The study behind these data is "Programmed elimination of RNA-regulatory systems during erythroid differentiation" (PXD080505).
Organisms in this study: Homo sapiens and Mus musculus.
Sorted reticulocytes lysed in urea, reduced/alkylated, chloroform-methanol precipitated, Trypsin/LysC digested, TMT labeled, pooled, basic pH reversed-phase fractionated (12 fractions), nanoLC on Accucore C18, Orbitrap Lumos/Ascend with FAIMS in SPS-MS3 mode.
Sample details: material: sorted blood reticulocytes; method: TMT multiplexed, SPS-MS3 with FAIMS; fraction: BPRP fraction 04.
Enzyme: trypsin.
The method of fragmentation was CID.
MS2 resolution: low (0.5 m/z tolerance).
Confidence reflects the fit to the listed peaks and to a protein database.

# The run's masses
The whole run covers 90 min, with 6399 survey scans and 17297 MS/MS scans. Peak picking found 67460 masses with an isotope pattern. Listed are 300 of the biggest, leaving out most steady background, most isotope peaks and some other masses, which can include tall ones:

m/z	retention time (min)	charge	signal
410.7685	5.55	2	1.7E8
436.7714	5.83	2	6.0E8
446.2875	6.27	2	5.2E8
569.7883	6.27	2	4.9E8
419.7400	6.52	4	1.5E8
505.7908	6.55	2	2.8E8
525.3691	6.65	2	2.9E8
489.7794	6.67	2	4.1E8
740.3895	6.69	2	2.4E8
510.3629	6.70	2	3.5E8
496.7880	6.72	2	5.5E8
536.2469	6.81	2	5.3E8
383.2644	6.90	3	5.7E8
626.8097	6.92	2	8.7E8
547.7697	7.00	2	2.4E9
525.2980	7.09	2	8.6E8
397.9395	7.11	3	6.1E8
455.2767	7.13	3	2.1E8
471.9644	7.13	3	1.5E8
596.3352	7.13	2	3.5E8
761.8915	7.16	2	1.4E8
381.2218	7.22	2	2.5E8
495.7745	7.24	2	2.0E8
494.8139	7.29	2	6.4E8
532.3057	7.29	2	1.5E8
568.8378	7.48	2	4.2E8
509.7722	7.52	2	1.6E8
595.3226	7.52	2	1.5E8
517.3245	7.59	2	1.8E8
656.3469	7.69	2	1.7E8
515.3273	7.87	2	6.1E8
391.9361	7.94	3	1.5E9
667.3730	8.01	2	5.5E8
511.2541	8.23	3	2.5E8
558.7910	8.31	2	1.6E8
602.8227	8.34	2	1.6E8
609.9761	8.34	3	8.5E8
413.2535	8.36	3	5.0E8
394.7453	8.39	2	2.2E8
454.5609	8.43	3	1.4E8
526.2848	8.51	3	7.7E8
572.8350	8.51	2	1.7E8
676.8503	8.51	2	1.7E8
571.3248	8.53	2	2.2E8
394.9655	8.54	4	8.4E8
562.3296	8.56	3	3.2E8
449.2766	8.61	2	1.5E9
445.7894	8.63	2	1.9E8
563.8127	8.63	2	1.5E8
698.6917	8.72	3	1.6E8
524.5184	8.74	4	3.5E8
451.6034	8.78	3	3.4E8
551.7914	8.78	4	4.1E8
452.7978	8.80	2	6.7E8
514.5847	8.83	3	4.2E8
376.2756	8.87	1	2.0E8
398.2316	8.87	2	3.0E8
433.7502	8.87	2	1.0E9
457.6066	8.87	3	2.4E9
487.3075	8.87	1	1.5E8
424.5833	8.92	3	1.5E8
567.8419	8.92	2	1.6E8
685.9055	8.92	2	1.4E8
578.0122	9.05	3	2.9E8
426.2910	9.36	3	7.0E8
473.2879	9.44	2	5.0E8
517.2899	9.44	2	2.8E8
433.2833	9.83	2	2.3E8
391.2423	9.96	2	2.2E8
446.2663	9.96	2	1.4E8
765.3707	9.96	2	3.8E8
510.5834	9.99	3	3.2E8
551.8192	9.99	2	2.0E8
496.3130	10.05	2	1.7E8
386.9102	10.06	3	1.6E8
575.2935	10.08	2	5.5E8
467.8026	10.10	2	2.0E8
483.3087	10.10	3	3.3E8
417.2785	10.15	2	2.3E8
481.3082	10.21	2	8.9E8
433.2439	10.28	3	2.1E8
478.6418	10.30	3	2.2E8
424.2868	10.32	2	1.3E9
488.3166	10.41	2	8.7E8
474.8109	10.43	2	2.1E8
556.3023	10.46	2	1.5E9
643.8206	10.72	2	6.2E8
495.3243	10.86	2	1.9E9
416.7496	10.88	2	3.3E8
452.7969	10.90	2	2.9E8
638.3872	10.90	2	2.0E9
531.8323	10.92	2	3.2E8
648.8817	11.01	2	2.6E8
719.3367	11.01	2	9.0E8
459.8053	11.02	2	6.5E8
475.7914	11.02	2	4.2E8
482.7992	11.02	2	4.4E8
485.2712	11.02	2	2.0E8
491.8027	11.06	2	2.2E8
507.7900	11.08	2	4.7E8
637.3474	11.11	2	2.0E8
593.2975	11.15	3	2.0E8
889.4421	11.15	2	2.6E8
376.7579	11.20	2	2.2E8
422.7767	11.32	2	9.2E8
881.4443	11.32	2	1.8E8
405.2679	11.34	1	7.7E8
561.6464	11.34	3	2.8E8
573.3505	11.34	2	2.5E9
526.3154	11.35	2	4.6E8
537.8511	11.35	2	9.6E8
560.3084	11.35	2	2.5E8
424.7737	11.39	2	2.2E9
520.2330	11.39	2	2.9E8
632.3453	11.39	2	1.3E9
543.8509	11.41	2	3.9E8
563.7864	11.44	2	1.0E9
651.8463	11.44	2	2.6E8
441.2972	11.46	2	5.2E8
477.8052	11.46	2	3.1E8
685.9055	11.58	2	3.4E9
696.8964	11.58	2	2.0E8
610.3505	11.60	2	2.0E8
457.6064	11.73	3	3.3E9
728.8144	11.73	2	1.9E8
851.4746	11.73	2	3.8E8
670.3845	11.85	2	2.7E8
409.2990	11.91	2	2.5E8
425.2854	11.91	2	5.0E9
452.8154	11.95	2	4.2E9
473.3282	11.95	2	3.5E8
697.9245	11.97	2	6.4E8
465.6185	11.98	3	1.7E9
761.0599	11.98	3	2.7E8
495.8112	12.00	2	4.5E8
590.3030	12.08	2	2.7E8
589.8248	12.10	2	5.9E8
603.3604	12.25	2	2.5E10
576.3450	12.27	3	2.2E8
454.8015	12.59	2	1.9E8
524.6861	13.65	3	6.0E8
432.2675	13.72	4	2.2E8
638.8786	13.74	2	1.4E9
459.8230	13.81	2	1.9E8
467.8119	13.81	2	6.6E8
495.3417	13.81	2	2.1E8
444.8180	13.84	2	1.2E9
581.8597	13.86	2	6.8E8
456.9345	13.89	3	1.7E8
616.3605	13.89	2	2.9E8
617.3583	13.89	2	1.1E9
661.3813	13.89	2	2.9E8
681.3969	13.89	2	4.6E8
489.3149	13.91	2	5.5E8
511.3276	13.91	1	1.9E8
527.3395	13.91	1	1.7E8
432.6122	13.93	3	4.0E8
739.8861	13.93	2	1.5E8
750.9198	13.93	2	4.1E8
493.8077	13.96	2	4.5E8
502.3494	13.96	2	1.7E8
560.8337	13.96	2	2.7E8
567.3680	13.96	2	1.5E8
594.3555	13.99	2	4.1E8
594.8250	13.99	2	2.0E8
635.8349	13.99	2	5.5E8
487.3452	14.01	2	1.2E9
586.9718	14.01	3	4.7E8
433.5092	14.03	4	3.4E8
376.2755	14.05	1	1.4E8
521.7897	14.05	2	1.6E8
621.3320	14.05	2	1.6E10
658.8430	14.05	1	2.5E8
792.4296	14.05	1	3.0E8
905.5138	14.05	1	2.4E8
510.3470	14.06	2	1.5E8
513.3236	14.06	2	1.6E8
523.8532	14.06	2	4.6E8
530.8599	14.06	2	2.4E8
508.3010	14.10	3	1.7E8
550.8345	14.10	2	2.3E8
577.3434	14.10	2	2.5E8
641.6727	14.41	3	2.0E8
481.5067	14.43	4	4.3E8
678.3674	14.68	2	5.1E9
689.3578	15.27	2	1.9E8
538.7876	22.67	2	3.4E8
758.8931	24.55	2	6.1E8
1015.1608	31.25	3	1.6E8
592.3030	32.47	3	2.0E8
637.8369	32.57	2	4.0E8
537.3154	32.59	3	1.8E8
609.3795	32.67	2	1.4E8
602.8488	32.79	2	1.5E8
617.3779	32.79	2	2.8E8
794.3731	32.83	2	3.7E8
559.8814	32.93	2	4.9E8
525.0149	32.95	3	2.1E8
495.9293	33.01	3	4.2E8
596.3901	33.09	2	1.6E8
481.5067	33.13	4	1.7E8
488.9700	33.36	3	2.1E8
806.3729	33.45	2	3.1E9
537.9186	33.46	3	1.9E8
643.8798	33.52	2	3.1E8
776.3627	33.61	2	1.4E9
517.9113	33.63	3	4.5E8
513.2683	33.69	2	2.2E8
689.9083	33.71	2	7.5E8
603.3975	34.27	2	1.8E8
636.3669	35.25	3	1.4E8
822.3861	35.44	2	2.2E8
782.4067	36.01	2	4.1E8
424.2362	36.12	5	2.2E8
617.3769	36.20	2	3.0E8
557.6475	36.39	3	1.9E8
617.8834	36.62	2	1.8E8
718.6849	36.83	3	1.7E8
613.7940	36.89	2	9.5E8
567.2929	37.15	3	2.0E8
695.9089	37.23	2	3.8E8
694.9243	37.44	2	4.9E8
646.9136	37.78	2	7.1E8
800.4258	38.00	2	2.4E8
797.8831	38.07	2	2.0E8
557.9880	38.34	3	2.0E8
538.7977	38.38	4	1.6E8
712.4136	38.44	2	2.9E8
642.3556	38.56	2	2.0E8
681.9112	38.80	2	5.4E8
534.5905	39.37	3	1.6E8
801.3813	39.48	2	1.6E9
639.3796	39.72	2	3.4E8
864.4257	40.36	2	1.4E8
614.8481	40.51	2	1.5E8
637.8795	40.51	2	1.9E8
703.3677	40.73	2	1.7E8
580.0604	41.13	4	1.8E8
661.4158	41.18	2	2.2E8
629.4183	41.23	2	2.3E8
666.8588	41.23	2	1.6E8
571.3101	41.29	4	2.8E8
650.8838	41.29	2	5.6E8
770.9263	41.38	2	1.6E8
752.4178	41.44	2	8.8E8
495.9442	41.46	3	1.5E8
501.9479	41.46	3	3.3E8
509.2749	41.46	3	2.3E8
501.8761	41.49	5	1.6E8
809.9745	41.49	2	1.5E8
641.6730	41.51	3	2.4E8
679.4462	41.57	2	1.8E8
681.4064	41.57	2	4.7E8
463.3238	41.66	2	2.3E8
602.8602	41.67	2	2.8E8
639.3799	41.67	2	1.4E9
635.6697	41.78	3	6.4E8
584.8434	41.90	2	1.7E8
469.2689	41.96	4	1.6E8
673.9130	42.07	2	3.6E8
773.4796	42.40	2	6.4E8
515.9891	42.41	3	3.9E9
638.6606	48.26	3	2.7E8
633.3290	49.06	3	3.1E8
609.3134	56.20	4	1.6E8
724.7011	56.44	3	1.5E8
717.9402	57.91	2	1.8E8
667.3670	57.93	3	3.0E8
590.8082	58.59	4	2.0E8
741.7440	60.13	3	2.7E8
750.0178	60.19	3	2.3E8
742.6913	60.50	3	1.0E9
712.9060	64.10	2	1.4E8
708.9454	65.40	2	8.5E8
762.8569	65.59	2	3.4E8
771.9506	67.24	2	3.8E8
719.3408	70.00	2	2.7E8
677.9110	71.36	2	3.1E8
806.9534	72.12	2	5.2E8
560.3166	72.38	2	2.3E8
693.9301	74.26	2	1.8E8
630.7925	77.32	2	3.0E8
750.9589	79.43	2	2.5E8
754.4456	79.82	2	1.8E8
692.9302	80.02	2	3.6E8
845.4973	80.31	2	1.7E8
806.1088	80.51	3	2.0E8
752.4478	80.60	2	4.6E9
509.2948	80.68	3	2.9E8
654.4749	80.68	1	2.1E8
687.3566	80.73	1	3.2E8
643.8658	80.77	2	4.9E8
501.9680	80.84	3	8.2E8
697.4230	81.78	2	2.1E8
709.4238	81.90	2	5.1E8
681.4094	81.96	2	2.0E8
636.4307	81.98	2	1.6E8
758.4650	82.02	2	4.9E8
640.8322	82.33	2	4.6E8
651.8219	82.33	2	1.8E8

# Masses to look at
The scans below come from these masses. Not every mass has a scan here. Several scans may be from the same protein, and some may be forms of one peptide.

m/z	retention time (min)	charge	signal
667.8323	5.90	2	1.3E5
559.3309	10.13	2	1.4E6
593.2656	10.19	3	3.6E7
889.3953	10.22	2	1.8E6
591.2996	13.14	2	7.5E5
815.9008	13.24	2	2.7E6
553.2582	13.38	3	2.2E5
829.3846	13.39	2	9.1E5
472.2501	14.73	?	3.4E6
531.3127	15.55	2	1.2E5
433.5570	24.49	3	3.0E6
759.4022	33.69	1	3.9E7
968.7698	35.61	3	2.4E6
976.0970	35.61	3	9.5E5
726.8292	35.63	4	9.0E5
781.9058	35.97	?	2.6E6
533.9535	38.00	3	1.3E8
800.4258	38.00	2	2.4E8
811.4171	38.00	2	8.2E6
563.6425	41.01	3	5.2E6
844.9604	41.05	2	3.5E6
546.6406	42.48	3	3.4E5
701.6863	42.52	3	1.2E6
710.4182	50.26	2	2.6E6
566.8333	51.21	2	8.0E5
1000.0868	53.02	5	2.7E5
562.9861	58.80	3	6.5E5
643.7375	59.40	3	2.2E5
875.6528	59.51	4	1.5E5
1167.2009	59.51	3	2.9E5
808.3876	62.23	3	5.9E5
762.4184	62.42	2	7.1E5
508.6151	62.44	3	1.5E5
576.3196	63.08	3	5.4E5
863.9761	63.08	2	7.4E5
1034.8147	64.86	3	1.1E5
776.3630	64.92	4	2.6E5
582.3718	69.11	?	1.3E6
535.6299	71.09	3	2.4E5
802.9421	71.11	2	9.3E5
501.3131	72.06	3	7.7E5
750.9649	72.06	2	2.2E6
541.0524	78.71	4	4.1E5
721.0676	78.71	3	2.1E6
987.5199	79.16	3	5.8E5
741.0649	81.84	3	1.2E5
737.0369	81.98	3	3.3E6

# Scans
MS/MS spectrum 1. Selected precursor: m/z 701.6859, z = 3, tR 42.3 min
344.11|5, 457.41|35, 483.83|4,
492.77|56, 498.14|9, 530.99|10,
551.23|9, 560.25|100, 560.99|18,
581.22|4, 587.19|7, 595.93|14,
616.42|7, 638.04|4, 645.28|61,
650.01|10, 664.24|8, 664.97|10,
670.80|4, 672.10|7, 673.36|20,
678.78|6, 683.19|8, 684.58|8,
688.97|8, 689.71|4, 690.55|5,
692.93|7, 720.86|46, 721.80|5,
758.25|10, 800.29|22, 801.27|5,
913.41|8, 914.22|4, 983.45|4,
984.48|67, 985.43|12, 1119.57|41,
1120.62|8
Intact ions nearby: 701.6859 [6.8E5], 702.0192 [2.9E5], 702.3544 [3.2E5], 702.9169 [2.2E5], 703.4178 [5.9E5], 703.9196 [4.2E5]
Proposed peptides:
#1 (+229.16)-EATPGDIAPYTIPEEDR 0.90
Source protein: Importin-7 (Ipo7, Q9EPL8)
Labelled peaks:
645.28: y5+
758.25: y6+
1119.57: y9+
560.25: y9++
595.93: y10++
800.29: b6+
913.41: b7+
457.41: b7++
984.48: b8+
492.77: b8++
673.36: b11++
551.23: y9-H2O++
483.83: b8-H2O++
664.24: b11-H2O++
720.86: b12-H2O++
530.99: b3+ or y4-NH3+
801.27: b6+ M+1
914.22: b7+ M+1
985.43: b8+ M+1
1120.62: y9+ M+1

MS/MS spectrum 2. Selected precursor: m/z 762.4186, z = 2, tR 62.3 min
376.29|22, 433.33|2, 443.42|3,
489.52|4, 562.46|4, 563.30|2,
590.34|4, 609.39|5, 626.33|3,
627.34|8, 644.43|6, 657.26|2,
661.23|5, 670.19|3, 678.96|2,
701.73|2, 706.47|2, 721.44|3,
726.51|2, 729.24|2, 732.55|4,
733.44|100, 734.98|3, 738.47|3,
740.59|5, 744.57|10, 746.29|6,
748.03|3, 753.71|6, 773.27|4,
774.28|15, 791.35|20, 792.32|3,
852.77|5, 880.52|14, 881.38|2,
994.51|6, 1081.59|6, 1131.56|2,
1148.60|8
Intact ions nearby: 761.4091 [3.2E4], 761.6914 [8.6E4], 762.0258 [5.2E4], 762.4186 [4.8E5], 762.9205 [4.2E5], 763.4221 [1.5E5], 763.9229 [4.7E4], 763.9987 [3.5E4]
Proposed peptides:
#1 IAEESNFPFIK(+229.16) 0.99
Source protein: Vesicle-fusing ATPase (Nsf, P46460)
Labelled peaks:
376.29: y1+
733.44: y4+
880.52: y5+
994.51: y6+
1081.59: y7+
644.43: b6+
791.35: b7+
1148.60: b10+
626.33: b6-H2O+
627.34: b6-NH3+
773.27: b7-H2O+
774.28: b7-NH3+
1131.56: b10-NH3+
792.32: b7+ M+1
881.38: y5+ M+1

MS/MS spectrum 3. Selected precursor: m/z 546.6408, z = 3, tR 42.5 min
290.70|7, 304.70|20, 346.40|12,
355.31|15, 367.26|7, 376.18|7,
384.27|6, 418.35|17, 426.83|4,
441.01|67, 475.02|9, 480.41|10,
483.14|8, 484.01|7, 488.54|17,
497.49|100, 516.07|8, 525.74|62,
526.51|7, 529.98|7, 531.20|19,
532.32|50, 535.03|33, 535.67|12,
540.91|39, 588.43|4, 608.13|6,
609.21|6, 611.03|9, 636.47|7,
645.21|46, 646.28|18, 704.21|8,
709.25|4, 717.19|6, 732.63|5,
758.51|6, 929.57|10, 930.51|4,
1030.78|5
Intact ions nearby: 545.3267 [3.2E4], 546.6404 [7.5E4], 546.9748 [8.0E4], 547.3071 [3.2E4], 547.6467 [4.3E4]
Proposed peptides:
#1 (+229.16)-HLQTGNLLNWGR 0.99
Source protein: Glutamate--cysteine ligase regulatory subunit (Gclm, O09172)
Labelled peaks:
418.35: y3+
532.32: y4+
645.21: y5+
758.51: y6+
929.57: y8+
516.07: y9++
636.47: y11++
367.26: b1+
480.41: b2+
304.70: b3++
355.31: b4++
441.01: b6++
497.49: b7++
611.03: b9++
704.21: b10++
732.63: b11++
346.40: b4-H2O++
488.54: b7-H2O++
540.91: parent-H2O+++
646.28: y5+ M+1
930.51: y8+ M+1

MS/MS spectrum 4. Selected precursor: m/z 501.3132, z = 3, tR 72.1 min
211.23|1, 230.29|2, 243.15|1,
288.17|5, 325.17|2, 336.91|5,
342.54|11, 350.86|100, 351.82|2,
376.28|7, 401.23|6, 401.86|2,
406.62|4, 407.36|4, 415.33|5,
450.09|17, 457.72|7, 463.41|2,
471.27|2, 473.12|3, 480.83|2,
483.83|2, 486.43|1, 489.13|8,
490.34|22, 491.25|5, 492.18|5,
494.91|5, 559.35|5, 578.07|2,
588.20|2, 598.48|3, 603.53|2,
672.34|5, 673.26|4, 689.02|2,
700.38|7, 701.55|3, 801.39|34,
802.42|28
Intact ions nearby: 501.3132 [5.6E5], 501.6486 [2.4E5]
Proposed peptides:
#1 (+229.16)-MVVLEPLNK(+229.16) with an M+1 precursor 0.99
Source protein: Transient receptor potential cation channel subfamily V member 2 (Trpv2, Q9WTR1)
Labelled peaks:
376.28: y1+
490.34: y2+
700.38: y4+
350.86: y4++
415.33: y5++
559.35: b3+
672.34: b4+
801.39: b5+
401.23: b5++
450.09: b6++
491.25: y2+ M+1
701.55: y4+ M+1

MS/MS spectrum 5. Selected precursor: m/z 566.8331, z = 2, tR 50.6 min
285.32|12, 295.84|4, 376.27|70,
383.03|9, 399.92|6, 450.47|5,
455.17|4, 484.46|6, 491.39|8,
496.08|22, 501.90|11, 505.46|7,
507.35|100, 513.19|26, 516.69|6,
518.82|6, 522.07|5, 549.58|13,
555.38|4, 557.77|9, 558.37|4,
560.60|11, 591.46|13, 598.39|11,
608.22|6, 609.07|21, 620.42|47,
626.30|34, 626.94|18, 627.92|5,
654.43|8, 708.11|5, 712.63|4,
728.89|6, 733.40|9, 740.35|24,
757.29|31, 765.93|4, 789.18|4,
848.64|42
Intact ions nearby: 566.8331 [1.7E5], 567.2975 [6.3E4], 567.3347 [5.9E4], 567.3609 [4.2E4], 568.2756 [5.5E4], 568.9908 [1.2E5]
Proposed peptides:
#1 NGIDLLMK(+229.16) 0.99
Source protein: Actin-related protein 2/3 complex subunit 5-like protein (Arpc5l, Q9D898)
Labelled peaks:
376.27: y1+
507.35: y2+
620.42: y3+
733.40: y4+
848.64: y5+
285.32: b3+
513.19: b5+
626.30: b6+
757.29: b7+
383.03: b4-NH3+
608.22: b6-H2O+
740.35: b7-NH3+
598.39: a6+
557.77: parent-H2O++

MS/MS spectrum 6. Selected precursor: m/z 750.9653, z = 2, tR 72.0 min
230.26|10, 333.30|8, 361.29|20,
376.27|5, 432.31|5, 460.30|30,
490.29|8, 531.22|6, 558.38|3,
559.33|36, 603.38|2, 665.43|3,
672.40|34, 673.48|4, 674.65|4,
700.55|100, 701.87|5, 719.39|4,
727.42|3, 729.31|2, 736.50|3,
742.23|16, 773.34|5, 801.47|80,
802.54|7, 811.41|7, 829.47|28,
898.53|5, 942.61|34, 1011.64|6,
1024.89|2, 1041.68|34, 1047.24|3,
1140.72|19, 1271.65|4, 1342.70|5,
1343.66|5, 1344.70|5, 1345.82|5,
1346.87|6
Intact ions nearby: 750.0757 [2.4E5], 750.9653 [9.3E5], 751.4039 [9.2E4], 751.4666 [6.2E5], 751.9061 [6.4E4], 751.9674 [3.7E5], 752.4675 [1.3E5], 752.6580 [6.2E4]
Proposed peptides:
#1 (+229.16)-MVVLEPLNK(+229.16) 0.99
Source protein: Transient receptor potential cation channel subfamily V member 2 (Trpv2, Q9WTR1)
Labelled peaks:
376.27: y1+
490.29: y2+
603.38: y3+
700.55: y4+
829.47: y5+
942.61: y6+
1041.68: y7+
1140.72: y8+
361.29: b1+
460.30: b2+
559.33: b3+
672.40: b4+
801.47: b5+
898.53: b6+
1011.64: b7+
811.41: y5-H2O+
333.30: a1+
432.31: a2+
531.22: a3+
742.23: parent-H2O++
673.48: b4+ M+1
802.54: b5+ M+1

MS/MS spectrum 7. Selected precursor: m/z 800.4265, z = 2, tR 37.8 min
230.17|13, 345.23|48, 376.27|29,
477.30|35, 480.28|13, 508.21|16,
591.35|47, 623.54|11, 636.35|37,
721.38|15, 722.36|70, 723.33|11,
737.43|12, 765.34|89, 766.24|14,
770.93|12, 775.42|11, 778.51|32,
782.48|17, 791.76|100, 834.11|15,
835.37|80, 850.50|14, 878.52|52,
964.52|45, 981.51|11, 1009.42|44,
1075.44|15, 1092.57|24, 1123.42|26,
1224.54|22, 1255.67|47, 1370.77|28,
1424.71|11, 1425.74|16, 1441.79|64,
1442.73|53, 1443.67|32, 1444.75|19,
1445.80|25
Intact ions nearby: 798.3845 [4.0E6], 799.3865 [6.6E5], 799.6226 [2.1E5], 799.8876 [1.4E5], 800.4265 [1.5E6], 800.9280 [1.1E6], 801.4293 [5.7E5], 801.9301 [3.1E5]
Proposed peptides:
#1 (+229.16)-DYQELMNTK(+229.16) 0.99
Source protein: Keratin, type II cytoskeletal 1 (KRT1, P04264, Homo sapiens) (or a close relative), a common contaminant
Labelled peaks:
376.27: y1+
477.30: y2+
591.35: y3+
722.36: y4+
835.37: y5+
964.52: y6+
1092.57: y7+
1255.67: y8+
345.23: b1+
508.21: b2+
636.35: b3+
765.34: b4+
878.52: b5+
1009.42: b6+
1123.42: b7+
1224.54: b8+
480.28: a2+
981.51: a6+
791.76: parent-H2O++
723.33: y4+ M+1
766.24: b4+ M+1

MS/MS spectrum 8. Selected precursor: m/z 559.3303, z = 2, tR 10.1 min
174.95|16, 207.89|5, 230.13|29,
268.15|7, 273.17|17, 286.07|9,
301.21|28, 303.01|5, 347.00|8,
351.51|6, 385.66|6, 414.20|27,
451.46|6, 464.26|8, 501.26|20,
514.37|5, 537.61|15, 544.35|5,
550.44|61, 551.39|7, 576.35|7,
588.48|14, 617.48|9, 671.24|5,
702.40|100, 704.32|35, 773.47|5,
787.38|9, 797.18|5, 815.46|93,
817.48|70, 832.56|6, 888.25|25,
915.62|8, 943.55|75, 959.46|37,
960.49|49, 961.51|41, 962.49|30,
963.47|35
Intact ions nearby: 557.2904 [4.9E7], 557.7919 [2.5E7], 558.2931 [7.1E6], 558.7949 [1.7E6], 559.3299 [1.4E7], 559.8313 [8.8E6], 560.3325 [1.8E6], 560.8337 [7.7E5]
Proposed peptides:
#1 (+229.16)-ALSSNIQR 0.99
Source protein: Methanethiol oxidase (Selenbp1, P17563) (or a close relative)
Labelled peaks:
174.95: y1+
617.48: y5+
704.32: y6+
817.48: y7+
301.21: b1+
414.20: b2+
501.26: b3+
588.48: b4+
702.40: b5+
815.46: b6+
943.55: b7+
286.07: y2-NH3+
273.17: a1+
915.62: a7+
550.44: parent-H2O++

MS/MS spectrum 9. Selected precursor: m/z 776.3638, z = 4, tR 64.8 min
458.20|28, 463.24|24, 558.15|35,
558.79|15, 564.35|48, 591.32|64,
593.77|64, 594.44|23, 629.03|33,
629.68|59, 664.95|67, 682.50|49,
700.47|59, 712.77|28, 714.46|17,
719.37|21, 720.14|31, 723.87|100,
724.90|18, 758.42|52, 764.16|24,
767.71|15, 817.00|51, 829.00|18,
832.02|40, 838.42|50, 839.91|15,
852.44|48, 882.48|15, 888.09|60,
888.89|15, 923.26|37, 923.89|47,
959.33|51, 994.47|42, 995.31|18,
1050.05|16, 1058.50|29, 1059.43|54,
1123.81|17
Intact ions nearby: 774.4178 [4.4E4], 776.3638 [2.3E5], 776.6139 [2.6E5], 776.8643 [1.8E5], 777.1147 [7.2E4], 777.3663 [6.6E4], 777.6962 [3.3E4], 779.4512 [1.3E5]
Proposed peptides:
#1 (+229.16)-FVDEHEEAAAAAGEPGPDPC(+57.02)EVDGLLR plus a sodium ion in place of a proton (+21.982 Da), site not determined 0.90
Source protein: Actin-related protein 2/3 complex subunit 5-like protein (Arpc5l, Q9D898)
Labelled peaks:
458.20: y4+
1058.50: y9+
712.77: y13++
817.00: y15++
852.44: y16++
888.09: y17++
923.89: y18++
959.33: y19++
994.47: y20++
1059.43: y21++
1123.81: y22++
591.32: b3+
720.14: b4+
558.15: b7++
593.77: b8++
664.95: b10++
700.47: b11++
764.16: b13++
839.91: b14++
1050.05: y21-H2O++

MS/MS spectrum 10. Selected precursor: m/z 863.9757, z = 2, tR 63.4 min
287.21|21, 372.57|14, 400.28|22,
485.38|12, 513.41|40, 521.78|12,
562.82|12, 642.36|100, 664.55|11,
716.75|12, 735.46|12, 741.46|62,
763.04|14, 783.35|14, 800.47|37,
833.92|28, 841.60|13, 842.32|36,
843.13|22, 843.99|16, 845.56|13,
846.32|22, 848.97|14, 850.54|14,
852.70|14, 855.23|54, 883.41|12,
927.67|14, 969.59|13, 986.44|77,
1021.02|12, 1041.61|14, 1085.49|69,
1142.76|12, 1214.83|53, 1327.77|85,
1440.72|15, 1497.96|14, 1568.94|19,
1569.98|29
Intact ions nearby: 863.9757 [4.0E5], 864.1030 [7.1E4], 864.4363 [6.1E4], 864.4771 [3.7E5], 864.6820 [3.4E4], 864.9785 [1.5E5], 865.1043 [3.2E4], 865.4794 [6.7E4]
Proposed peptides:
#1 (+229.16)-GILEVWNTQQGPR 0.99
Source protein: Rab3 GTPase-activating protein non-catalytic subunit (Rab3gap2, Q8BMG7)
Labelled peaks:
800.47: y7+
986.44: y8+
1085.49: y9+
1214.83: y10+
1327.77: y11+
664.55: y11++
1440.72: y12+
287.21: b1+
400.28: b2+
513.41: b3+
642.36: b4+
741.46: b5+
927.67: b6+
1041.61: b7+
1142.76: b8+
783.35: y7-NH3+
969.59: y8-NH3+
485.38: a3+
855.23: parent-H2O++

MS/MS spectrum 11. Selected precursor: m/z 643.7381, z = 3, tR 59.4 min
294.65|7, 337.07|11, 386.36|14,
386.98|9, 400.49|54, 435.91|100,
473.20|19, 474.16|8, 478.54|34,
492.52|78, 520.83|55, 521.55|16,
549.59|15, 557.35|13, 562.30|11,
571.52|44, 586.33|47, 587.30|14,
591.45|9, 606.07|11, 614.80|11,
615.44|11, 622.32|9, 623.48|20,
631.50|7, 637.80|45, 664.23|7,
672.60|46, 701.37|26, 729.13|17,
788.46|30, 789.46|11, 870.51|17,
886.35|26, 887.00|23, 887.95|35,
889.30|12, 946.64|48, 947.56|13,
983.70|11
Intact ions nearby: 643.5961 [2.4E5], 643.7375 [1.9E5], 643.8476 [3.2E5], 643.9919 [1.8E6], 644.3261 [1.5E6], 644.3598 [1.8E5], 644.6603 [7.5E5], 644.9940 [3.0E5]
Proposed peptides:
#1 (+229.16)-K(+229.16)IVAIGTSDLD(-18.01)K(+229.16) 0.90
Source protein: Glutamate--cysteine ligase regulatory subunit (Gclm, O09172)
Labelled peaks:
473.20: y2+
586.33: y3+
701.37: y4+
788.46: y5+
889.30: y6+
946.64: y7+
294.65: b1++
400.49: b3++
870.51: b4+
435.91: b4++
983.70: b5+
492.52: b5++
520.83: b6++
571.52: b7++
614.80: b8++
729.13: b10++
562.30: b7-H2O++
672.60: b9++ or a2+
637.80: parent-H2O+++
474.16: y2+ M+1
789.46: y5+ M+1
947.56: y7+ M+1

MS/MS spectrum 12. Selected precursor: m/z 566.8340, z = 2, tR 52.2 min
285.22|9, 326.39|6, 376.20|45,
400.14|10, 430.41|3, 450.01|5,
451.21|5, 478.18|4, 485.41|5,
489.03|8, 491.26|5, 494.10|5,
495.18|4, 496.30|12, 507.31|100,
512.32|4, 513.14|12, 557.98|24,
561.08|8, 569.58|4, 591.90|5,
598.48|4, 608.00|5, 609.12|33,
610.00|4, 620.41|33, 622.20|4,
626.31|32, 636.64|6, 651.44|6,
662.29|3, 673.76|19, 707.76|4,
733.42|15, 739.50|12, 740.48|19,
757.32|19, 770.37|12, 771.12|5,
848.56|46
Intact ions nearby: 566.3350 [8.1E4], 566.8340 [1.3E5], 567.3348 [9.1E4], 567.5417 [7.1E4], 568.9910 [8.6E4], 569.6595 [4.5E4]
Same precursor as scan 5, but 2 min later. The peaks in common include that scan's b5+, b6+, b7+, y1+, y2+, y3+, y4+ and y5+.
Proposed peptides:
#1 NGIDLLMK(+229.16) 0.99
Source protein: Actin-related protein 2/3 complex subunit 5-like protein (Arpc5l, Q9D898)
Labelled peaks:
376.20: y1+
507.31: y2+
620.41: y3+
733.42: y4+
848.56: y5+
285.22: b3+
400.14: b4+
513.14: b5+
626.31: b6+
757.32: b7+
496.30: b5-NH3+
557.98: parent-H2O++

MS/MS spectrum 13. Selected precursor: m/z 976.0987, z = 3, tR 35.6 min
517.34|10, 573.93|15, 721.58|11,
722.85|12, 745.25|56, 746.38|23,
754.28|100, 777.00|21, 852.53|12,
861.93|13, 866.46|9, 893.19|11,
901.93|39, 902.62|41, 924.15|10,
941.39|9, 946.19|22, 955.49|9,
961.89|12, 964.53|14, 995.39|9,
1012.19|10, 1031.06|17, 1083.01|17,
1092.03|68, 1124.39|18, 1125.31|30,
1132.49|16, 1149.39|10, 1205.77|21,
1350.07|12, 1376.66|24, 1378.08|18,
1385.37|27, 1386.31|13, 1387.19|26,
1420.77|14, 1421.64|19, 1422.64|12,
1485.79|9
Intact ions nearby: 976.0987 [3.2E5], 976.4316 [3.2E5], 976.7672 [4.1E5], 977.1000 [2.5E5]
Proposed peptides:
#1 (+229.16)-GTELDC(+57.02)GIETDSGTDEEMAC(+57.02)QK(+229.16) + a sodium ion in place of a proton (+21.982 Da) (site open) 0.40
Source protein: Caspase-3 (Casp3, P70677), if the peptide is right
Labelled peaks:
866.46: y5+
573.93: y7++
861.93: y13++
1149.39: y18++
1205.77: y19++
517.34: b3+
1420.77: b11+
955.49: b16++
1031.06: b17++
745.25: b5+ or b12-H2O++
754.28: b12++ or y11++

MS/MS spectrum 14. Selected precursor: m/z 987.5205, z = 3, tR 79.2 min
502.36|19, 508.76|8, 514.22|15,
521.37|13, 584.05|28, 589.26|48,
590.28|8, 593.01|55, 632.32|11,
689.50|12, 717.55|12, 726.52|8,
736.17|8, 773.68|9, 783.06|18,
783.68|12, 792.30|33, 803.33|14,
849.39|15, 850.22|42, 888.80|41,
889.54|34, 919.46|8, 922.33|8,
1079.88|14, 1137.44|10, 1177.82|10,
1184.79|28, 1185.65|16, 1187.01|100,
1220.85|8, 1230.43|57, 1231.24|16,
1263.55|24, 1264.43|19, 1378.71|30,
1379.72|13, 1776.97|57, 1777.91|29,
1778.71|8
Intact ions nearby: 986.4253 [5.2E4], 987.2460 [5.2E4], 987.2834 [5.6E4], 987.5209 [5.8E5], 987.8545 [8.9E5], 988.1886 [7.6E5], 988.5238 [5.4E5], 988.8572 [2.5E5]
Proposed peptides:
#1 YK(+229.16)PAPLATLPSTLDPAEYDVSPETR 0.90
Source protein: NADH dehydrogenase [ubiquinone] 1 beta subcomplex subunit 4 (Ndufb4, Q9CQC7)
Labelled peaks:
502.36: y4+
589.26: y5+
803.33: y7+
1263.55: y11+
632.32: y11++
1378.71: y12+
1776.97: y16+
888.80: y16++
1220.85: y23++
521.37: b2+
689.50: b4+
1184.79: b9+
593.01: b9++
792.30: b13++
849.39: b14++
1079.88: b18++
1137.44: b19++
1187.01: b20++
1230.43: b21++
726.52: b12-H2O++
783.06: b13-H2O++
1177.82: b20-H2O++
584.05: y10++ or b9-H2O++
590.28: y5+ M+1
1185.65: b9+ M+1
1264.43: y11+ M+1
1379.72: y12+ M+1
1777.91: y16+ M+1

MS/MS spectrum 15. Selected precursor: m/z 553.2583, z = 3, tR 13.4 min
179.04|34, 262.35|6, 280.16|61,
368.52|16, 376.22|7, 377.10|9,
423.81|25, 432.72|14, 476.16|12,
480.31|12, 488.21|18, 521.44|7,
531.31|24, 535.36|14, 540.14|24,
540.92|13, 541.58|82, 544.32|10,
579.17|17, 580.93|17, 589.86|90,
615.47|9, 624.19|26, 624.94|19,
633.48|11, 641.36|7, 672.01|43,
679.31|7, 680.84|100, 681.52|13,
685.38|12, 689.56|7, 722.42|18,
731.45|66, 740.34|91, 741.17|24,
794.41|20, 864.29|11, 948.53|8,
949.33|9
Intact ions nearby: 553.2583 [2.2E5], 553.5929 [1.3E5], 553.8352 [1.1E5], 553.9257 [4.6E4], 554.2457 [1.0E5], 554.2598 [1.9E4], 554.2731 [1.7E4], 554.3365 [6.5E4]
Proposed peptides:
#1 (+229.16)-EEM(+15.99)TQSQVSITC(+57.02) 0.90
Labelled peaks:
179.04: y1+
280.16: y2+
480.31: y4+
579.17: y5+
794.41: y7+
488.21: b2+
864.29: b5+
432.72: b5++
476.16: b6++
540.14: b7++
589.86: b8++
633.48: b9++
740.34: b11++
641.36: y11-H2O++
531.31: b7-H2O++
580.93: b8-H2O++
680.84: b10-H2O++
731.45: b11-H2O++

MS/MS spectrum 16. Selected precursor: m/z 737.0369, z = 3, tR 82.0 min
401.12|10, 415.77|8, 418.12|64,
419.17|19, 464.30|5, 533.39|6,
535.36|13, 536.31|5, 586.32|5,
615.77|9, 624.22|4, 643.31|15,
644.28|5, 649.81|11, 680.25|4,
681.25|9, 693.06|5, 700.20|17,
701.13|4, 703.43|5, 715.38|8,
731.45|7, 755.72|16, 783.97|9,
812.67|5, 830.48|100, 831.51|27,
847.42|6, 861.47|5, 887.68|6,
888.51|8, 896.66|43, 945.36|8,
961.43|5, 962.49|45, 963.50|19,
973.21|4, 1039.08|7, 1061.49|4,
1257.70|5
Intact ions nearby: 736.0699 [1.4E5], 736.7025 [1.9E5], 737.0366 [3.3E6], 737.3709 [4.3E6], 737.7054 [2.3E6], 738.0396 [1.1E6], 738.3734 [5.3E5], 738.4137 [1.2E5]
Proposed peptides:
#1 (+229.16)-FSAPVVPSSFNFGGPAPGMN 0.99
Source protein: Importin-7 (Ipo7, Q9EPL8)
Labelled peaks:
418.12: y4+
586.32: y6+
643.31: y7+
700.20: y8+
847.42: y9+
961.43: y10+
464.30: b2+
535.36: b3+
731.45: b5+
830.48: b6+
755.72: b12++
783.97: b13++
896.66: b16++
945.36: b17++
1039.08: b19++
401.12: y4-NH3+
615.77: b10-H2O++
887.68: b16-H2O++
703.43: a5+
419.17: y4+ M+1
536.31: b3+ M+1
644.28: y7+ M+1
701.13: y8+ M+1
831.51: b6+ M+1

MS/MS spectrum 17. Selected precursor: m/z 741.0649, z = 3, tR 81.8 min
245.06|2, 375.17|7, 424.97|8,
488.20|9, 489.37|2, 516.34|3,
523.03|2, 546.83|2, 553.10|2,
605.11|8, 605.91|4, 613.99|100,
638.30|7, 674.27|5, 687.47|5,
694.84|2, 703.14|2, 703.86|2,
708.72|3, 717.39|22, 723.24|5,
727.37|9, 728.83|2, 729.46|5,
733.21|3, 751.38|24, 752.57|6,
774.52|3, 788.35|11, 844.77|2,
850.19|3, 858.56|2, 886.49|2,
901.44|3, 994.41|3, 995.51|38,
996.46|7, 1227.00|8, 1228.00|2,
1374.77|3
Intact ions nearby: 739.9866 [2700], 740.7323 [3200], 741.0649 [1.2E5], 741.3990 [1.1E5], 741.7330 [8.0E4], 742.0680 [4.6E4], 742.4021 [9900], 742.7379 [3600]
Proposed peptides:
#1 (+229.16)-FSSSLPFPNNLNSVLAER 0.99
Source protein: Inhibitor of nuclear factor kappa-B kinase subunit beta (Ikbkb, O88351)
Labelled peaks:
375.17: y3+
488.20: y4+
674.27: y6+
788.35: y7+
901.44: y8+
613.99: y11++
687.47: y12++
638.30: b4+
751.38: b5+
424.97: b6++
995.51: b7+
717.39: b11++
774.52: b12++
858.56: b14-H2O++
727.37: y13-NH3++ or y13-H2O++
489.37: y4+ M+1
752.57: b5+ M+1
996.46: b7+ M+1

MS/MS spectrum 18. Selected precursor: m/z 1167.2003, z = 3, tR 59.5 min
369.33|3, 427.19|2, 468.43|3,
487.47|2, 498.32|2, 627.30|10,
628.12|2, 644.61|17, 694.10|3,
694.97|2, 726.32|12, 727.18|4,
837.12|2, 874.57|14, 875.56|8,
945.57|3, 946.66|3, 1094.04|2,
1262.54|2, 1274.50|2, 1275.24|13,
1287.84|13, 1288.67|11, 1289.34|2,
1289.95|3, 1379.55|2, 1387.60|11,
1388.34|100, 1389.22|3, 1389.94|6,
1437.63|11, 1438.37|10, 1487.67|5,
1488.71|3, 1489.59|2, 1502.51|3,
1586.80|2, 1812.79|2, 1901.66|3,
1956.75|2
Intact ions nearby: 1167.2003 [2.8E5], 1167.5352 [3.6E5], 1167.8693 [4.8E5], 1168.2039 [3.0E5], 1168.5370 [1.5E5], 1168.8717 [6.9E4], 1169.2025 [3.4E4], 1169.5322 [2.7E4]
Proposed peptides:
#1 (+42.01)-SEPAAEVPEPMEDC(+57.02)GQDASAVPSSAAPLC(+57.02)QK(+229.16) 0.90
Source protein: tRNA (uracil-5-)-methyltransferase homolog A (Trmt2a, Q8BNV1)
Labelled peaks:
874.57: y5+
945.57: y6+
1287.84: y10+
644.61: y10++
694.10: y11++
1387.60: y24++
1437.63: y25++
427.19: b4+
498.32: b5+
627.30: b6+
726.32: b7+
628.12: b6+ M+1
727.18: b7+ M+1
875.56: y5+ M+1
1288.67: y10+ M+1

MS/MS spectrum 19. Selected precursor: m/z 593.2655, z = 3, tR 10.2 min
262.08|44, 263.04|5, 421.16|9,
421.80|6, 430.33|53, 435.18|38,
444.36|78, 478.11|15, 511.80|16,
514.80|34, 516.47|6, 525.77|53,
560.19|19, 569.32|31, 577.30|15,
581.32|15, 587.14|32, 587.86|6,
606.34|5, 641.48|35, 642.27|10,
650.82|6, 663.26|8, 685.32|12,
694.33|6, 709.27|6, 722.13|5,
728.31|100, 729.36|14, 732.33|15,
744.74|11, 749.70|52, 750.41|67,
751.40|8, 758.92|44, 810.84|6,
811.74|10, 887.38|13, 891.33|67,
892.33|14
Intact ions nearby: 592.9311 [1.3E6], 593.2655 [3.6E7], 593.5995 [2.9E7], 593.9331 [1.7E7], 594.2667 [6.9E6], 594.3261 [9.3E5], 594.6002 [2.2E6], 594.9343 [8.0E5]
Proposed peptides:
#1 (+229.16)-MMNGSHYSYSESR 0.99
Source protein: Parkinson disease protein 7 homolog (Park7, Q99LX0)
Labelled peaks:
262.08: y2+
478.11: y4+
728.31: y6+
891.33: y7+
514.80: y8++
709.27: y12++
606.34: b3+
663.26: b4+
750.41: b5+
887.38: b6+
444.36: b6++
525.77: b7++
569.32: b8++
650.82: b9++
694.33: b10++
758.92: b11++
732.33: b5-H2O+
435.18: b6-H2O++
560.19: b8-H2O++
685.32: b10-H2O++
729.36: y6+ M+1
751.40: b5+ M+1
892.33: y7+ M+1

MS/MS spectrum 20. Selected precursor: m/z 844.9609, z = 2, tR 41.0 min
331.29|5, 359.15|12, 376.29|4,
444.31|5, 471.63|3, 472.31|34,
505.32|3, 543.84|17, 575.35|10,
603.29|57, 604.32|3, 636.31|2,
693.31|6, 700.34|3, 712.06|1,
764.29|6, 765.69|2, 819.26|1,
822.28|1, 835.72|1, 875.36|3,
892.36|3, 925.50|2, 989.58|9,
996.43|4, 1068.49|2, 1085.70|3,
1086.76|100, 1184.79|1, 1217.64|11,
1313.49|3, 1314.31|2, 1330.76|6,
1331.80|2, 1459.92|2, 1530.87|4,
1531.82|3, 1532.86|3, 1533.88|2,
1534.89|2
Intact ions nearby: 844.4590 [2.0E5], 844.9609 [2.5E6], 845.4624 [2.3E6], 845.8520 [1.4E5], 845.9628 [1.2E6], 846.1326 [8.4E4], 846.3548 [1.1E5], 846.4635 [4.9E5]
Proposed peptides:
#1 (+229.16)-ELMPPQAGMEK(+229.16) 0.99
Source protein: Deubiquitinating protein VCPIP1 (Vcpip1, Q8CDG3)
Labelled peaks:
376.29: y1+
505.32: y2+
636.31: y3+
693.31: y4+
764.29: y5+
892.36: y6+
989.58: y7+
1086.76: y8+
543.84: y8++
1217.64: y9+
1330.76: y10+
359.15: b1+
472.31: b2+
603.29: b3+
700.34: b4+
925.50: b6+
996.43: b7+
1313.49: b10+
875.36: y6-NH3+
1068.49: y8-H2O+
331.29: a1+
444.31: a2+
575.35: a3+
604.32: b3+ M+1
1314.31: b10+ M+1
1331.80: y10+ M+1

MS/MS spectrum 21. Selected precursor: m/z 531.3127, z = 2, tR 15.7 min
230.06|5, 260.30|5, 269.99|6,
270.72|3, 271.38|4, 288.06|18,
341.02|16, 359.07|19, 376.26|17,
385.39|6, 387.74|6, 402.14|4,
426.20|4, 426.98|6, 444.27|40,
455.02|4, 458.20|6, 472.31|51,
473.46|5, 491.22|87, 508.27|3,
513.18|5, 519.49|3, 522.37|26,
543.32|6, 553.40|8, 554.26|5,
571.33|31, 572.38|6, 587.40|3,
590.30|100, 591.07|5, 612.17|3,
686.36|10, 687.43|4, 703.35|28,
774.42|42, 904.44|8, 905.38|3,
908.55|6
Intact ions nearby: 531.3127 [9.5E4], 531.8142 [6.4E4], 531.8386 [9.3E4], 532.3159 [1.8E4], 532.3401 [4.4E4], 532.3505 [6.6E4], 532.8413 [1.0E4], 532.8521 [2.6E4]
Proposed peptides:
#1 WTAIVDK(+229.16) 0.99
Source protein: Importin-7 (Ipo7, Q9EPL8)
Labelled peaks:
376.26: y1+
491.22: y2+
590.30: y3+
703.35: y4+
774.42: y5+
387.74: y5++
288.06: b2+
359.07: b3+
472.31: b4+
571.33: b5+
269.99: b2-H2O+
341.02: b3-H2O+
553.40: b5-H2O+
543.32: a5+
686.36: b6+ or y4-NH3+
522.37: parent-H2O++
473.46: b4+ M+1

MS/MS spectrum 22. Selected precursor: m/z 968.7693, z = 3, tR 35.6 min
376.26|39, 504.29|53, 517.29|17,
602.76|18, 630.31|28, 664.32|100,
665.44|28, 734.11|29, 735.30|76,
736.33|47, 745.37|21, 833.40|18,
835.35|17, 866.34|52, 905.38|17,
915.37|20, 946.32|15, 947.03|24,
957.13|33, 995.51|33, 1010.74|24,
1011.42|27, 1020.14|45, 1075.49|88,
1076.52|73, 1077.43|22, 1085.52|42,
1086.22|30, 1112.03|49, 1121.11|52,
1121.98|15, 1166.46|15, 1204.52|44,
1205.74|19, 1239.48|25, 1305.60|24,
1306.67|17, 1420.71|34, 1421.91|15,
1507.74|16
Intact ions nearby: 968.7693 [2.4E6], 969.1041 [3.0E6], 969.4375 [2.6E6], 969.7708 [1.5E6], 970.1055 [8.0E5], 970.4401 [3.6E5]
Proposed peptides:
#1 (+229.16)-GTELDC(+57.02)GIETDSGTDEEMAC(+57.02)QK(+229.16) 0.99
Source protein: Caspase-3 (Casp3, P70677)
Labelled peaks:
376.26: y1+
504.29: y2+
664.32: y3+
735.30: y4+
866.34: y5+
995.51: y6+
1239.48: y8+
915.37: y14++
517.29: b3+
630.31: b4+
745.37: b5+
905.38: b6+
1075.49: b8+
1204.52: b9+
602.76: b9++
1305.60: b10+
1420.71: b11+
1507.74: b12+
833.40: b14++
1020.14: b17++
1085.52: b18++
1121.11: b19++
946.32: b16-H2O++
1112.03: b19-H2O++
1011.42: b17-H2O++ or b17-NH3++
665.44: y3+ M+1
736.33: y4+ M+1
1076.52: b8+ M+1
1306.67: b10+ M+1
1421.91: b11+ M+1

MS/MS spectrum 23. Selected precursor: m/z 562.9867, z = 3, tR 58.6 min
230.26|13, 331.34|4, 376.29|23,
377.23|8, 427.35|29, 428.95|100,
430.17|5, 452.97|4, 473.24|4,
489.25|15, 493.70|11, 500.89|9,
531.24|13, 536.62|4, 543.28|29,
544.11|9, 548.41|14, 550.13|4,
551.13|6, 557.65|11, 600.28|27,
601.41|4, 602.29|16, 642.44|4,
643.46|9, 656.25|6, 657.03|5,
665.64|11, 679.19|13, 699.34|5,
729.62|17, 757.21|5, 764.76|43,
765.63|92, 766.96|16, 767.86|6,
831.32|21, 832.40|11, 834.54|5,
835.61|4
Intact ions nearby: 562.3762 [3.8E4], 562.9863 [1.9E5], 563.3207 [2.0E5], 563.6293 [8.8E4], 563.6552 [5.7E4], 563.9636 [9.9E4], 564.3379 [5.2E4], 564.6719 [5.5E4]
Proposed peptides:
#1 (+229.16)-TAAENDFVVLK(+229.16) + a sodium ion in place of a proton (+21.982 Da) (site open) 0.90
Source protein: Keratin, type II cytoskeletal 4 (Krt4, P07744) (or a close relative), a common contaminant
Labelled peaks:
376.29: y1+
489.25: y2+
834.54: y5+
543.28: y7++
643.46: y9++
679.19: y10++
331.34: b1+
473.24: b3+
602.29: b4+
427.35: b6++
500.89: b7++
600.28: b9++
656.25: b10++
699.34: b5-NH3+
377.23: y1+ M+1

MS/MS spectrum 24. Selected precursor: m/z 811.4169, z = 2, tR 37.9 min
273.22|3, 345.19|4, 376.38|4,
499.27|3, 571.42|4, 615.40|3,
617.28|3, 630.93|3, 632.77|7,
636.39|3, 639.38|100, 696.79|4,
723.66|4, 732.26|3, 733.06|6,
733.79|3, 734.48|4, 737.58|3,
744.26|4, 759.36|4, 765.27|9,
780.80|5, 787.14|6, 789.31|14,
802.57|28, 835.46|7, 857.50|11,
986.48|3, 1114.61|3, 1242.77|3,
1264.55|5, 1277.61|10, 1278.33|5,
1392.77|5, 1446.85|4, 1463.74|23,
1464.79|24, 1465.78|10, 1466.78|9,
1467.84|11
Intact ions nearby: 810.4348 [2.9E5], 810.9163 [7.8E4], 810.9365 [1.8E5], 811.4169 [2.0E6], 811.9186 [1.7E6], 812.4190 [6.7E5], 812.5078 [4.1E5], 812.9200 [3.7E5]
Proposed peptides: none found

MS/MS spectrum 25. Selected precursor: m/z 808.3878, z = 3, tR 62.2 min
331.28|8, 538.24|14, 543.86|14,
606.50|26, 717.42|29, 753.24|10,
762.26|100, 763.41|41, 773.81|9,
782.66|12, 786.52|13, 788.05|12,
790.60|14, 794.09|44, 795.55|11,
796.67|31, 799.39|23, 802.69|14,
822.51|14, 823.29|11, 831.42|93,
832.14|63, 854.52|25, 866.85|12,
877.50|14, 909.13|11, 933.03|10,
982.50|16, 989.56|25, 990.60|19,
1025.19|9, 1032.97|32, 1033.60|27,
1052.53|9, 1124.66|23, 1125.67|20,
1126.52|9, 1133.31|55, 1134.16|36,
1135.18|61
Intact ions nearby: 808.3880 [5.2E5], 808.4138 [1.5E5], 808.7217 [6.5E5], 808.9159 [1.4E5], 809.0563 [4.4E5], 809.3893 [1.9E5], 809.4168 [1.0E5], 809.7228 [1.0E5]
Proposed peptides:
#1 (+229.16)-ETFGVNNTVYGIDAMNPSSR, carrying a sodium ion in place of a proton (+21.982 Da) at an undetermined site 0.40
Source protein: Eukaryotic translation initiation factor 3 subunit J-A (Eif3j1, Q3UGC7) (or a close relative), if the peptide is right
Labelled peaks:
762.26: y7+
773.81: y14++
909.13: y17++
982.50: y18++
1032.97: y19++
877.50: b6+
866.85: b14++
989.56: b16++
331.28: a1+ or y3-H2O+
802.69: parent-H2O+++

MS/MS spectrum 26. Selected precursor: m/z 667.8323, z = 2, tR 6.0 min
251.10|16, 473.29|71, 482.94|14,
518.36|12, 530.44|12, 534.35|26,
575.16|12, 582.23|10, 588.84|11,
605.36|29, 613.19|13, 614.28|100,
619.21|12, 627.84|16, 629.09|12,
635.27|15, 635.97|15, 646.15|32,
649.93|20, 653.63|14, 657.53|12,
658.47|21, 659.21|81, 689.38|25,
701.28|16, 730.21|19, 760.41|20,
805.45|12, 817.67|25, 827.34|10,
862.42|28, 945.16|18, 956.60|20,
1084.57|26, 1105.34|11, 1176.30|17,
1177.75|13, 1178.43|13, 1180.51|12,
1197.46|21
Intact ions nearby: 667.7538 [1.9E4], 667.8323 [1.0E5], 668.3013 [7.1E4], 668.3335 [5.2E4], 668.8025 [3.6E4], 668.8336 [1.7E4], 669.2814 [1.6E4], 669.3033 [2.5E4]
Proposed peptides:
#1 M(+15.99)NQQGADTPK(+229.16) 0.99
Source protein: SEC14-like protein 2 (Sec14l2, Q99J08)
Labelled peaks:
473.29: y2+
689.38: y4+
760.41: y5+
817.67: y6+
518.36: b4+
575.16: b5+
646.15: b6+
862.42: b8+
629.09: b6-NH3+
659.21: parent-H2O++

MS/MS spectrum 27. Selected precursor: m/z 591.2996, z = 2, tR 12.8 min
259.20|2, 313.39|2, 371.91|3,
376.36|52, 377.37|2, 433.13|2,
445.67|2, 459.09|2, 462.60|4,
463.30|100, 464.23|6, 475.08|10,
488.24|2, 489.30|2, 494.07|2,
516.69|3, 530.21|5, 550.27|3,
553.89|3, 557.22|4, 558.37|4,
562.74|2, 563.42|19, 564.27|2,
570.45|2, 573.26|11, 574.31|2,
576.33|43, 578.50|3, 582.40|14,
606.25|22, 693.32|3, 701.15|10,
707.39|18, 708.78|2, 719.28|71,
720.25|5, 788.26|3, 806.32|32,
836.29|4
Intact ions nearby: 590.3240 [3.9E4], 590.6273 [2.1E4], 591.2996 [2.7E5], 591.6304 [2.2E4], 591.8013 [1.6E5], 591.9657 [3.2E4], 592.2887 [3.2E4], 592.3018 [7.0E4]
Proposed peptides:
#1 DTEEMLSK(+229.16) 0.99
Source protein: Charged multivesicular body protein 4b (Chmp4b, Q9D8B3)
Labelled peaks:
376.36: y1+
463.30: y2+
576.33: y3+
707.39: y4+
475.08: b4+
606.25: b5+
719.28: b6+
806.32: b7+
701.15: b6-H2O+
788.26: b7-H2O+
582.40: parent-H2O++
377.37: y1+ M+1
464.23: y2+ M+1
720.25: b6+ M+1

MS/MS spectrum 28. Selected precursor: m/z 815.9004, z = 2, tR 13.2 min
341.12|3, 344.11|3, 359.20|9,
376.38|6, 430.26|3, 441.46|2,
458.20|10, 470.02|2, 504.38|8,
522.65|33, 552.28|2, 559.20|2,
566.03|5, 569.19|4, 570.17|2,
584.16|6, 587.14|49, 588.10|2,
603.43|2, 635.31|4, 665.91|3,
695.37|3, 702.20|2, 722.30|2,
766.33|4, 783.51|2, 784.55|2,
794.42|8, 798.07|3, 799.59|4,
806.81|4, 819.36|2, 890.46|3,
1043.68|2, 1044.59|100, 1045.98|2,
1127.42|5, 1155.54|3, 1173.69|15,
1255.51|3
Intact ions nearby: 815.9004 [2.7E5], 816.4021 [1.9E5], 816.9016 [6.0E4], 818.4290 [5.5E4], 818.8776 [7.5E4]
Proposed peptides:
#1 DQDVEPGAPSMGAK(+229.16) 0.99
Source protein: Bifunctional glutamate/proline--tRNA ligase (Eprs1, Q8CGC7)
Labelled peaks:
376.38: y1+
504.38: y3+
635.31: y4+
722.30: y5+
819.36: y6+
890.46: y7+
1044.59: y9+
522.65: y9++
1173.69: y10+
359.20: b3+
458.20: b4+
587.14: b5+
1127.42: b11+
1255.51: b13+
1155.54: y10-H2O+
341.12: b3-H2O+
569.19: b5-H2O+
794.42: b8-H2O+
559.20: a5+
588.10: b5+ M+1

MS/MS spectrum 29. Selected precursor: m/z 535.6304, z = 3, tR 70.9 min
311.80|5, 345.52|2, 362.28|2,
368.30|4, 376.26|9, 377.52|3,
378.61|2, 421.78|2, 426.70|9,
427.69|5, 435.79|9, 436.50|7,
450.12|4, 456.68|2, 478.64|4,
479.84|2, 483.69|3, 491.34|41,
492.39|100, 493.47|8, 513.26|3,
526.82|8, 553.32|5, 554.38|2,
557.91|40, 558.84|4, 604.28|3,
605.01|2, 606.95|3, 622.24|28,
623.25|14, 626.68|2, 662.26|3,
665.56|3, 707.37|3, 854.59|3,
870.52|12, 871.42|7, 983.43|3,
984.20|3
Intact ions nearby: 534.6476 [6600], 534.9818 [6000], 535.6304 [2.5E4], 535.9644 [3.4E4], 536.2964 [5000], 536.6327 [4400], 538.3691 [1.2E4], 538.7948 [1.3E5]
Proposed peptides:
#1 (+229.16)-FSAATYLMDK(+229.16) 0.99
Source protein: Rab3 GTPase-activating protein non-catalytic subunit (Rab3gap2, Q8BMG7)
Labelled peaks:
376.26: y1+
491.34: y2+
622.24: y3+
311.80: y3++
368.30: y4++
707.37: b5+
870.52: b6+
435.79: b6++
983.43: b7+
492.39: b7++
557.91: b8++
604.28: y3-H2O+
426.70: b6-H2O++
623.25: y3+ M+1
871.42: b6+ M+1

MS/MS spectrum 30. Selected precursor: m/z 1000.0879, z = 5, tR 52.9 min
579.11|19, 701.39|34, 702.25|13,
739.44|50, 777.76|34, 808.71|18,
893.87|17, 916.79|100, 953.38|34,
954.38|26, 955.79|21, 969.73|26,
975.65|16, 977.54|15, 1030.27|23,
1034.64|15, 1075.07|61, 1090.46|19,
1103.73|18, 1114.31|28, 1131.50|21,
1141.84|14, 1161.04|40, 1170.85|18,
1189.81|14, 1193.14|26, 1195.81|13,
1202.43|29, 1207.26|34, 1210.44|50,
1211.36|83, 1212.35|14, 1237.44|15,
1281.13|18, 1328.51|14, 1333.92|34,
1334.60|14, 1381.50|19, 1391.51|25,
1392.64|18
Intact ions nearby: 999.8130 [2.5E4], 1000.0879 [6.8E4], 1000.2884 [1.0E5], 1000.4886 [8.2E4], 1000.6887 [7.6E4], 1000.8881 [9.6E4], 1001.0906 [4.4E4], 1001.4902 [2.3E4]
Proposed peptides:
#1 (+229.16)-WEGEDEDEDVK(+229.16)DNWDDDDDENK(+229.16)EEAEVK(+229.16)PEVK(+229.16) 0.90
Source protein: Eukaryotic translation initiation factor 3 subunit J-A (Eif3j1, Q3UGC7) (or a close relative)
Labelled peaks:
701.39: y4+
808.71: y10++
1281.13: y16++
1090.46: b7+
1334.60: b9+
953.38: b12++
1103.73: b14++
1161.04: b15++
1333.92: b18++
1391.51: b19++
702.25: y4+ M+1

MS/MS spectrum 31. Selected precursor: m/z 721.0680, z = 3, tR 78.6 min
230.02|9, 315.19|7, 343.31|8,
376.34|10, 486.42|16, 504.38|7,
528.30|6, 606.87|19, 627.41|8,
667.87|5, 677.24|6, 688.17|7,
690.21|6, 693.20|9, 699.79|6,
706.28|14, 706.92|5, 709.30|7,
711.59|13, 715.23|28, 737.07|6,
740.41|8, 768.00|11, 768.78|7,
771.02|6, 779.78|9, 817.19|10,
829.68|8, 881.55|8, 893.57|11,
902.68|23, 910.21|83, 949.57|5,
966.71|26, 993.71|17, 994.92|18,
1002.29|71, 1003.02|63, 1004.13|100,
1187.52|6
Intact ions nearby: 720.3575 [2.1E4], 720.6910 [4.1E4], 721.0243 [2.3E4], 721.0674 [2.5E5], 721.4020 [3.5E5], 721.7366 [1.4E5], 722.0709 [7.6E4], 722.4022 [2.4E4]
Proposed peptides:
#1 (+229.16)-LGGAVLSFSEATSSVQK(+229.16) with a sodium ion in place of a proton (+21.982 Da) (unlocalised) 0.90
Source protein: Multifunctional protein CAD (Cad, B2RQC6)
Labelled peaks:
376.34: y1+
504.38: y2+
949.57: y7+
1187.52: y9+
667.87: y10++
711.59: y11++
768.00: y12++
881.55: y15++
910.21: y16++
343.31: b1+
528.30: b4+
627.41: b5+
740.41: b6+
606.87: b10++
693.20: b12++
779.78: b14++
829.68: b15++
893.57: b16++
486.42: y2-H2O+
771.02: b14-H2O++
315.19: a1+
715.23: parent-H2O+++

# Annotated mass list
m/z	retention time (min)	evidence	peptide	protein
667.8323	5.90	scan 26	M(+15.99)NQQGADTPK(+229.16)	Sec14l2
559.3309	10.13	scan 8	(+229.16)-ALSSNIQR	Selenbp1 (or a close relative)
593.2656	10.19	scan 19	(+229.16)-MMNGSHYSYSESR	Park7
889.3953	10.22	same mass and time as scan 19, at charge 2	(+229.16)-MMNGSHYSYSESR	Park7
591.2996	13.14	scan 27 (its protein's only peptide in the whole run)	DTEEMLSK(+229.16)	Chmp4b (rests on one peptide)
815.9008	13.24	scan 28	DQDVEPGAPSMGAK(+229.16)	Eprs1
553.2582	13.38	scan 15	(+229.16)-EEM(+15.99)TQSQVSITC(+57.02)	-
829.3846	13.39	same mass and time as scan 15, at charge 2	(+229.16)-EEM(+15.99)TQSQVSITC(+57.02)	-
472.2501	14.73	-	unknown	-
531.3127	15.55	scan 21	WTAIVDK(+229.16)	Ipo7
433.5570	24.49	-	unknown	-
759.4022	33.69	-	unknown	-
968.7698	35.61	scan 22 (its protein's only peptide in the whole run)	(+229.16)-GTELDC(+57.02)GIETDSGTDEEMAC(+57.02)QK(+229.16)	Casp3 (rests on one peptide)
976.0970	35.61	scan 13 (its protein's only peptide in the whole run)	(+229.16)-GTELDC(+57.02)GIETDSGTDEEMAC(+57.02)QK(+229.16) with a sodium ion in place of a proton (+21.982 Da); the site is not settled (only a guess)	Casp3, if the peptide is right (rests on one peptide)
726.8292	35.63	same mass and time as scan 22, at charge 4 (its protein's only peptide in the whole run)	(+229.16)-GTELDC(+57.02)GIETDSGTDEEMAC(+57.02)QK(+229.16)	Casp3 (rests on one peptide)
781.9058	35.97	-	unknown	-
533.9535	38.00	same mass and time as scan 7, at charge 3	(+229.16)-DYQELMNTK(+229.16)	KRT1 of Homo sapiens (or a close relative), a contaminant
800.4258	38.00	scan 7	(+229.16)-DYQELMNTK(+229.16)	KRT1 of Homo sapiens (or a close relative), a contaminant
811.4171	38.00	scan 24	unknown	-
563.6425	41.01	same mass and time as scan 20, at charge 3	(+229.16)-ELMPPQAGMEK(+229.16)	Vcpip1
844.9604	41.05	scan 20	(+229.16)-ELMPPQAGMEK(+229.16)	Vcpip1
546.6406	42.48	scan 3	(+229.16)-HLQTGNLLNWGR	Gclm
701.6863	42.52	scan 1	(+229.16)-EATPGDIAPYTIPEEDR	Ipo7
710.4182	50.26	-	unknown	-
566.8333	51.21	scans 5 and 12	NGIDLLMK(+229.16)	Arpc5l
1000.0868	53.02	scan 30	(+229.16)-WEGEDEDEDVK(+229.16)DNWDDDDDENK(+229.16)EEAEVK(+229.16)PEVK(+229.16)	Eif3j1 (or a close relative)
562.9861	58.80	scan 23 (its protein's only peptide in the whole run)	(+229.16)-TAAENDFVVLK(+229.16) plus a sodium ion in place of a proton (+21.982 Da), site not determined	Krt4 (or a close relative), a contaminant (rests on one peptide)
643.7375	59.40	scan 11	(+229.16)-K(+229.16)IVAIGTSDLD(-18.01)K(+229.16)	Gclm
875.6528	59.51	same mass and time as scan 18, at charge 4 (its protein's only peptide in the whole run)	(+42.01)-SEPAAEVPEPMEDC(+57.02)GQDASAVPSSAAPLC(+57.02)QK(+229.16)	Trmt2a (rests on one peptide)
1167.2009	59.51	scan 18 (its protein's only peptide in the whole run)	(+42.01)-SEPAAEVPEPMEDC(+57.02)GQDASAVPSSAAPLC(+57.02)QK(+229.16)	Trmt2a (rests on one peptide)
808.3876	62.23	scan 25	(+229.16)-ETFGVNNTVYGIDAMNPSSR with a sodium ion in place of a proton (+21.982 Da); the site is not settled (only a guess)	Eif3j1 (or a close relative), if the peptide is right
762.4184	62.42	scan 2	IAEESNFPFIK(+229.16)	Nsf
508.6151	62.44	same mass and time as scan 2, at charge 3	IAEESNFPFIK(+229.16)	Nsf
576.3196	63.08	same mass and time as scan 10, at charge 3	(+229.16)-GILEVWNTQQGPR	Rab3gap2
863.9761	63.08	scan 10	(+229.16)-GILEVWNTQQGPR	Rab3gap2
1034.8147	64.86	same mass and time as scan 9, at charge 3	(+229.16)-FVDEHEEAAAAAGEPGPDPC(+57.02)EVDGLLR plus a sodium ion in place of a proton (+21.982 Da), site not determined	Arpc5l
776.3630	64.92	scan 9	(+229.16)-FVDEHEEAAAAAGEPGPDPC(+57.02)EVDGLLR with a sodium ion in place of a proton (+21.982 Da) (unlocalised)	Arpc5l
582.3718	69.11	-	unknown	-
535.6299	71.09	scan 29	(+229.16)-FSAATYLMDK(+229.16)	Rab3gap2
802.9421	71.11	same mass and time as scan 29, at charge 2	(+229.16)-FSAATYLMDK(+229.16)	Rab3gap2
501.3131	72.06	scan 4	(+229.16)-MVVLEPLNK(+229.16) with an M+1 precursor	Trpv2
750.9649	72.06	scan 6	(+229.16)-MVVLEPLNK(+229.16)	Trpv2
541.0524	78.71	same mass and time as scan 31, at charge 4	(+229.16)-LGGAVLSFSEATSSVQK(+229.16) and a sodium ion in place of a proton (+21.982 Da), position not fixed by the fragments	Cad
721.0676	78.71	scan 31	(+229.16)-LGGAVLSFSEATSSVQK(+229.16) plus a sodium ion in place of a proton (+21.982 Da), site not determined	Cad
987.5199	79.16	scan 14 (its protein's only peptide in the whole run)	YK(+229.16)PAPLATLPSTLDPAEYDVSPETR	Ndufb4 (rests on one peptide)
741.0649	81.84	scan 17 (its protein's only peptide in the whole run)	(+229.16)-FSSSLPFPNNLNSVLAER	Ikbkb (rests on one peptide)
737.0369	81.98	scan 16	(+229.16)-FSAPVVPSSFNFGGPAPGMN	Ipo7

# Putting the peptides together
- Scans 1, 16 and 21: 3 peptides of Importin-7 (Ipo7, Q9EPL8). These scans cover residues 72-88, 126-132 and 1019-1038 of its 1038 residues.
- Scans 3 and 11: 2 peptides of Glutamate--cysteine ligase regulatory subunit (Gclm, O09172). These scans cover residues 19-30 and 158-169 of its 274 residues.
- Scans 5, 9 and 12: 2 peptides of Actin-related protein 2/3 complex subunit 5-like protein (Arpc5l, Q9D898). These scans cover residues 23-49 and 103-110 of its 153 residues.
- Scans 10 and 29: 2 peptides of Rab3 GTPase-activating protein non-catalytic subunit (Rab3gap2, Q8BMG7). These scans cover residues 471-483 and 1044-1053 of its 1366 residues.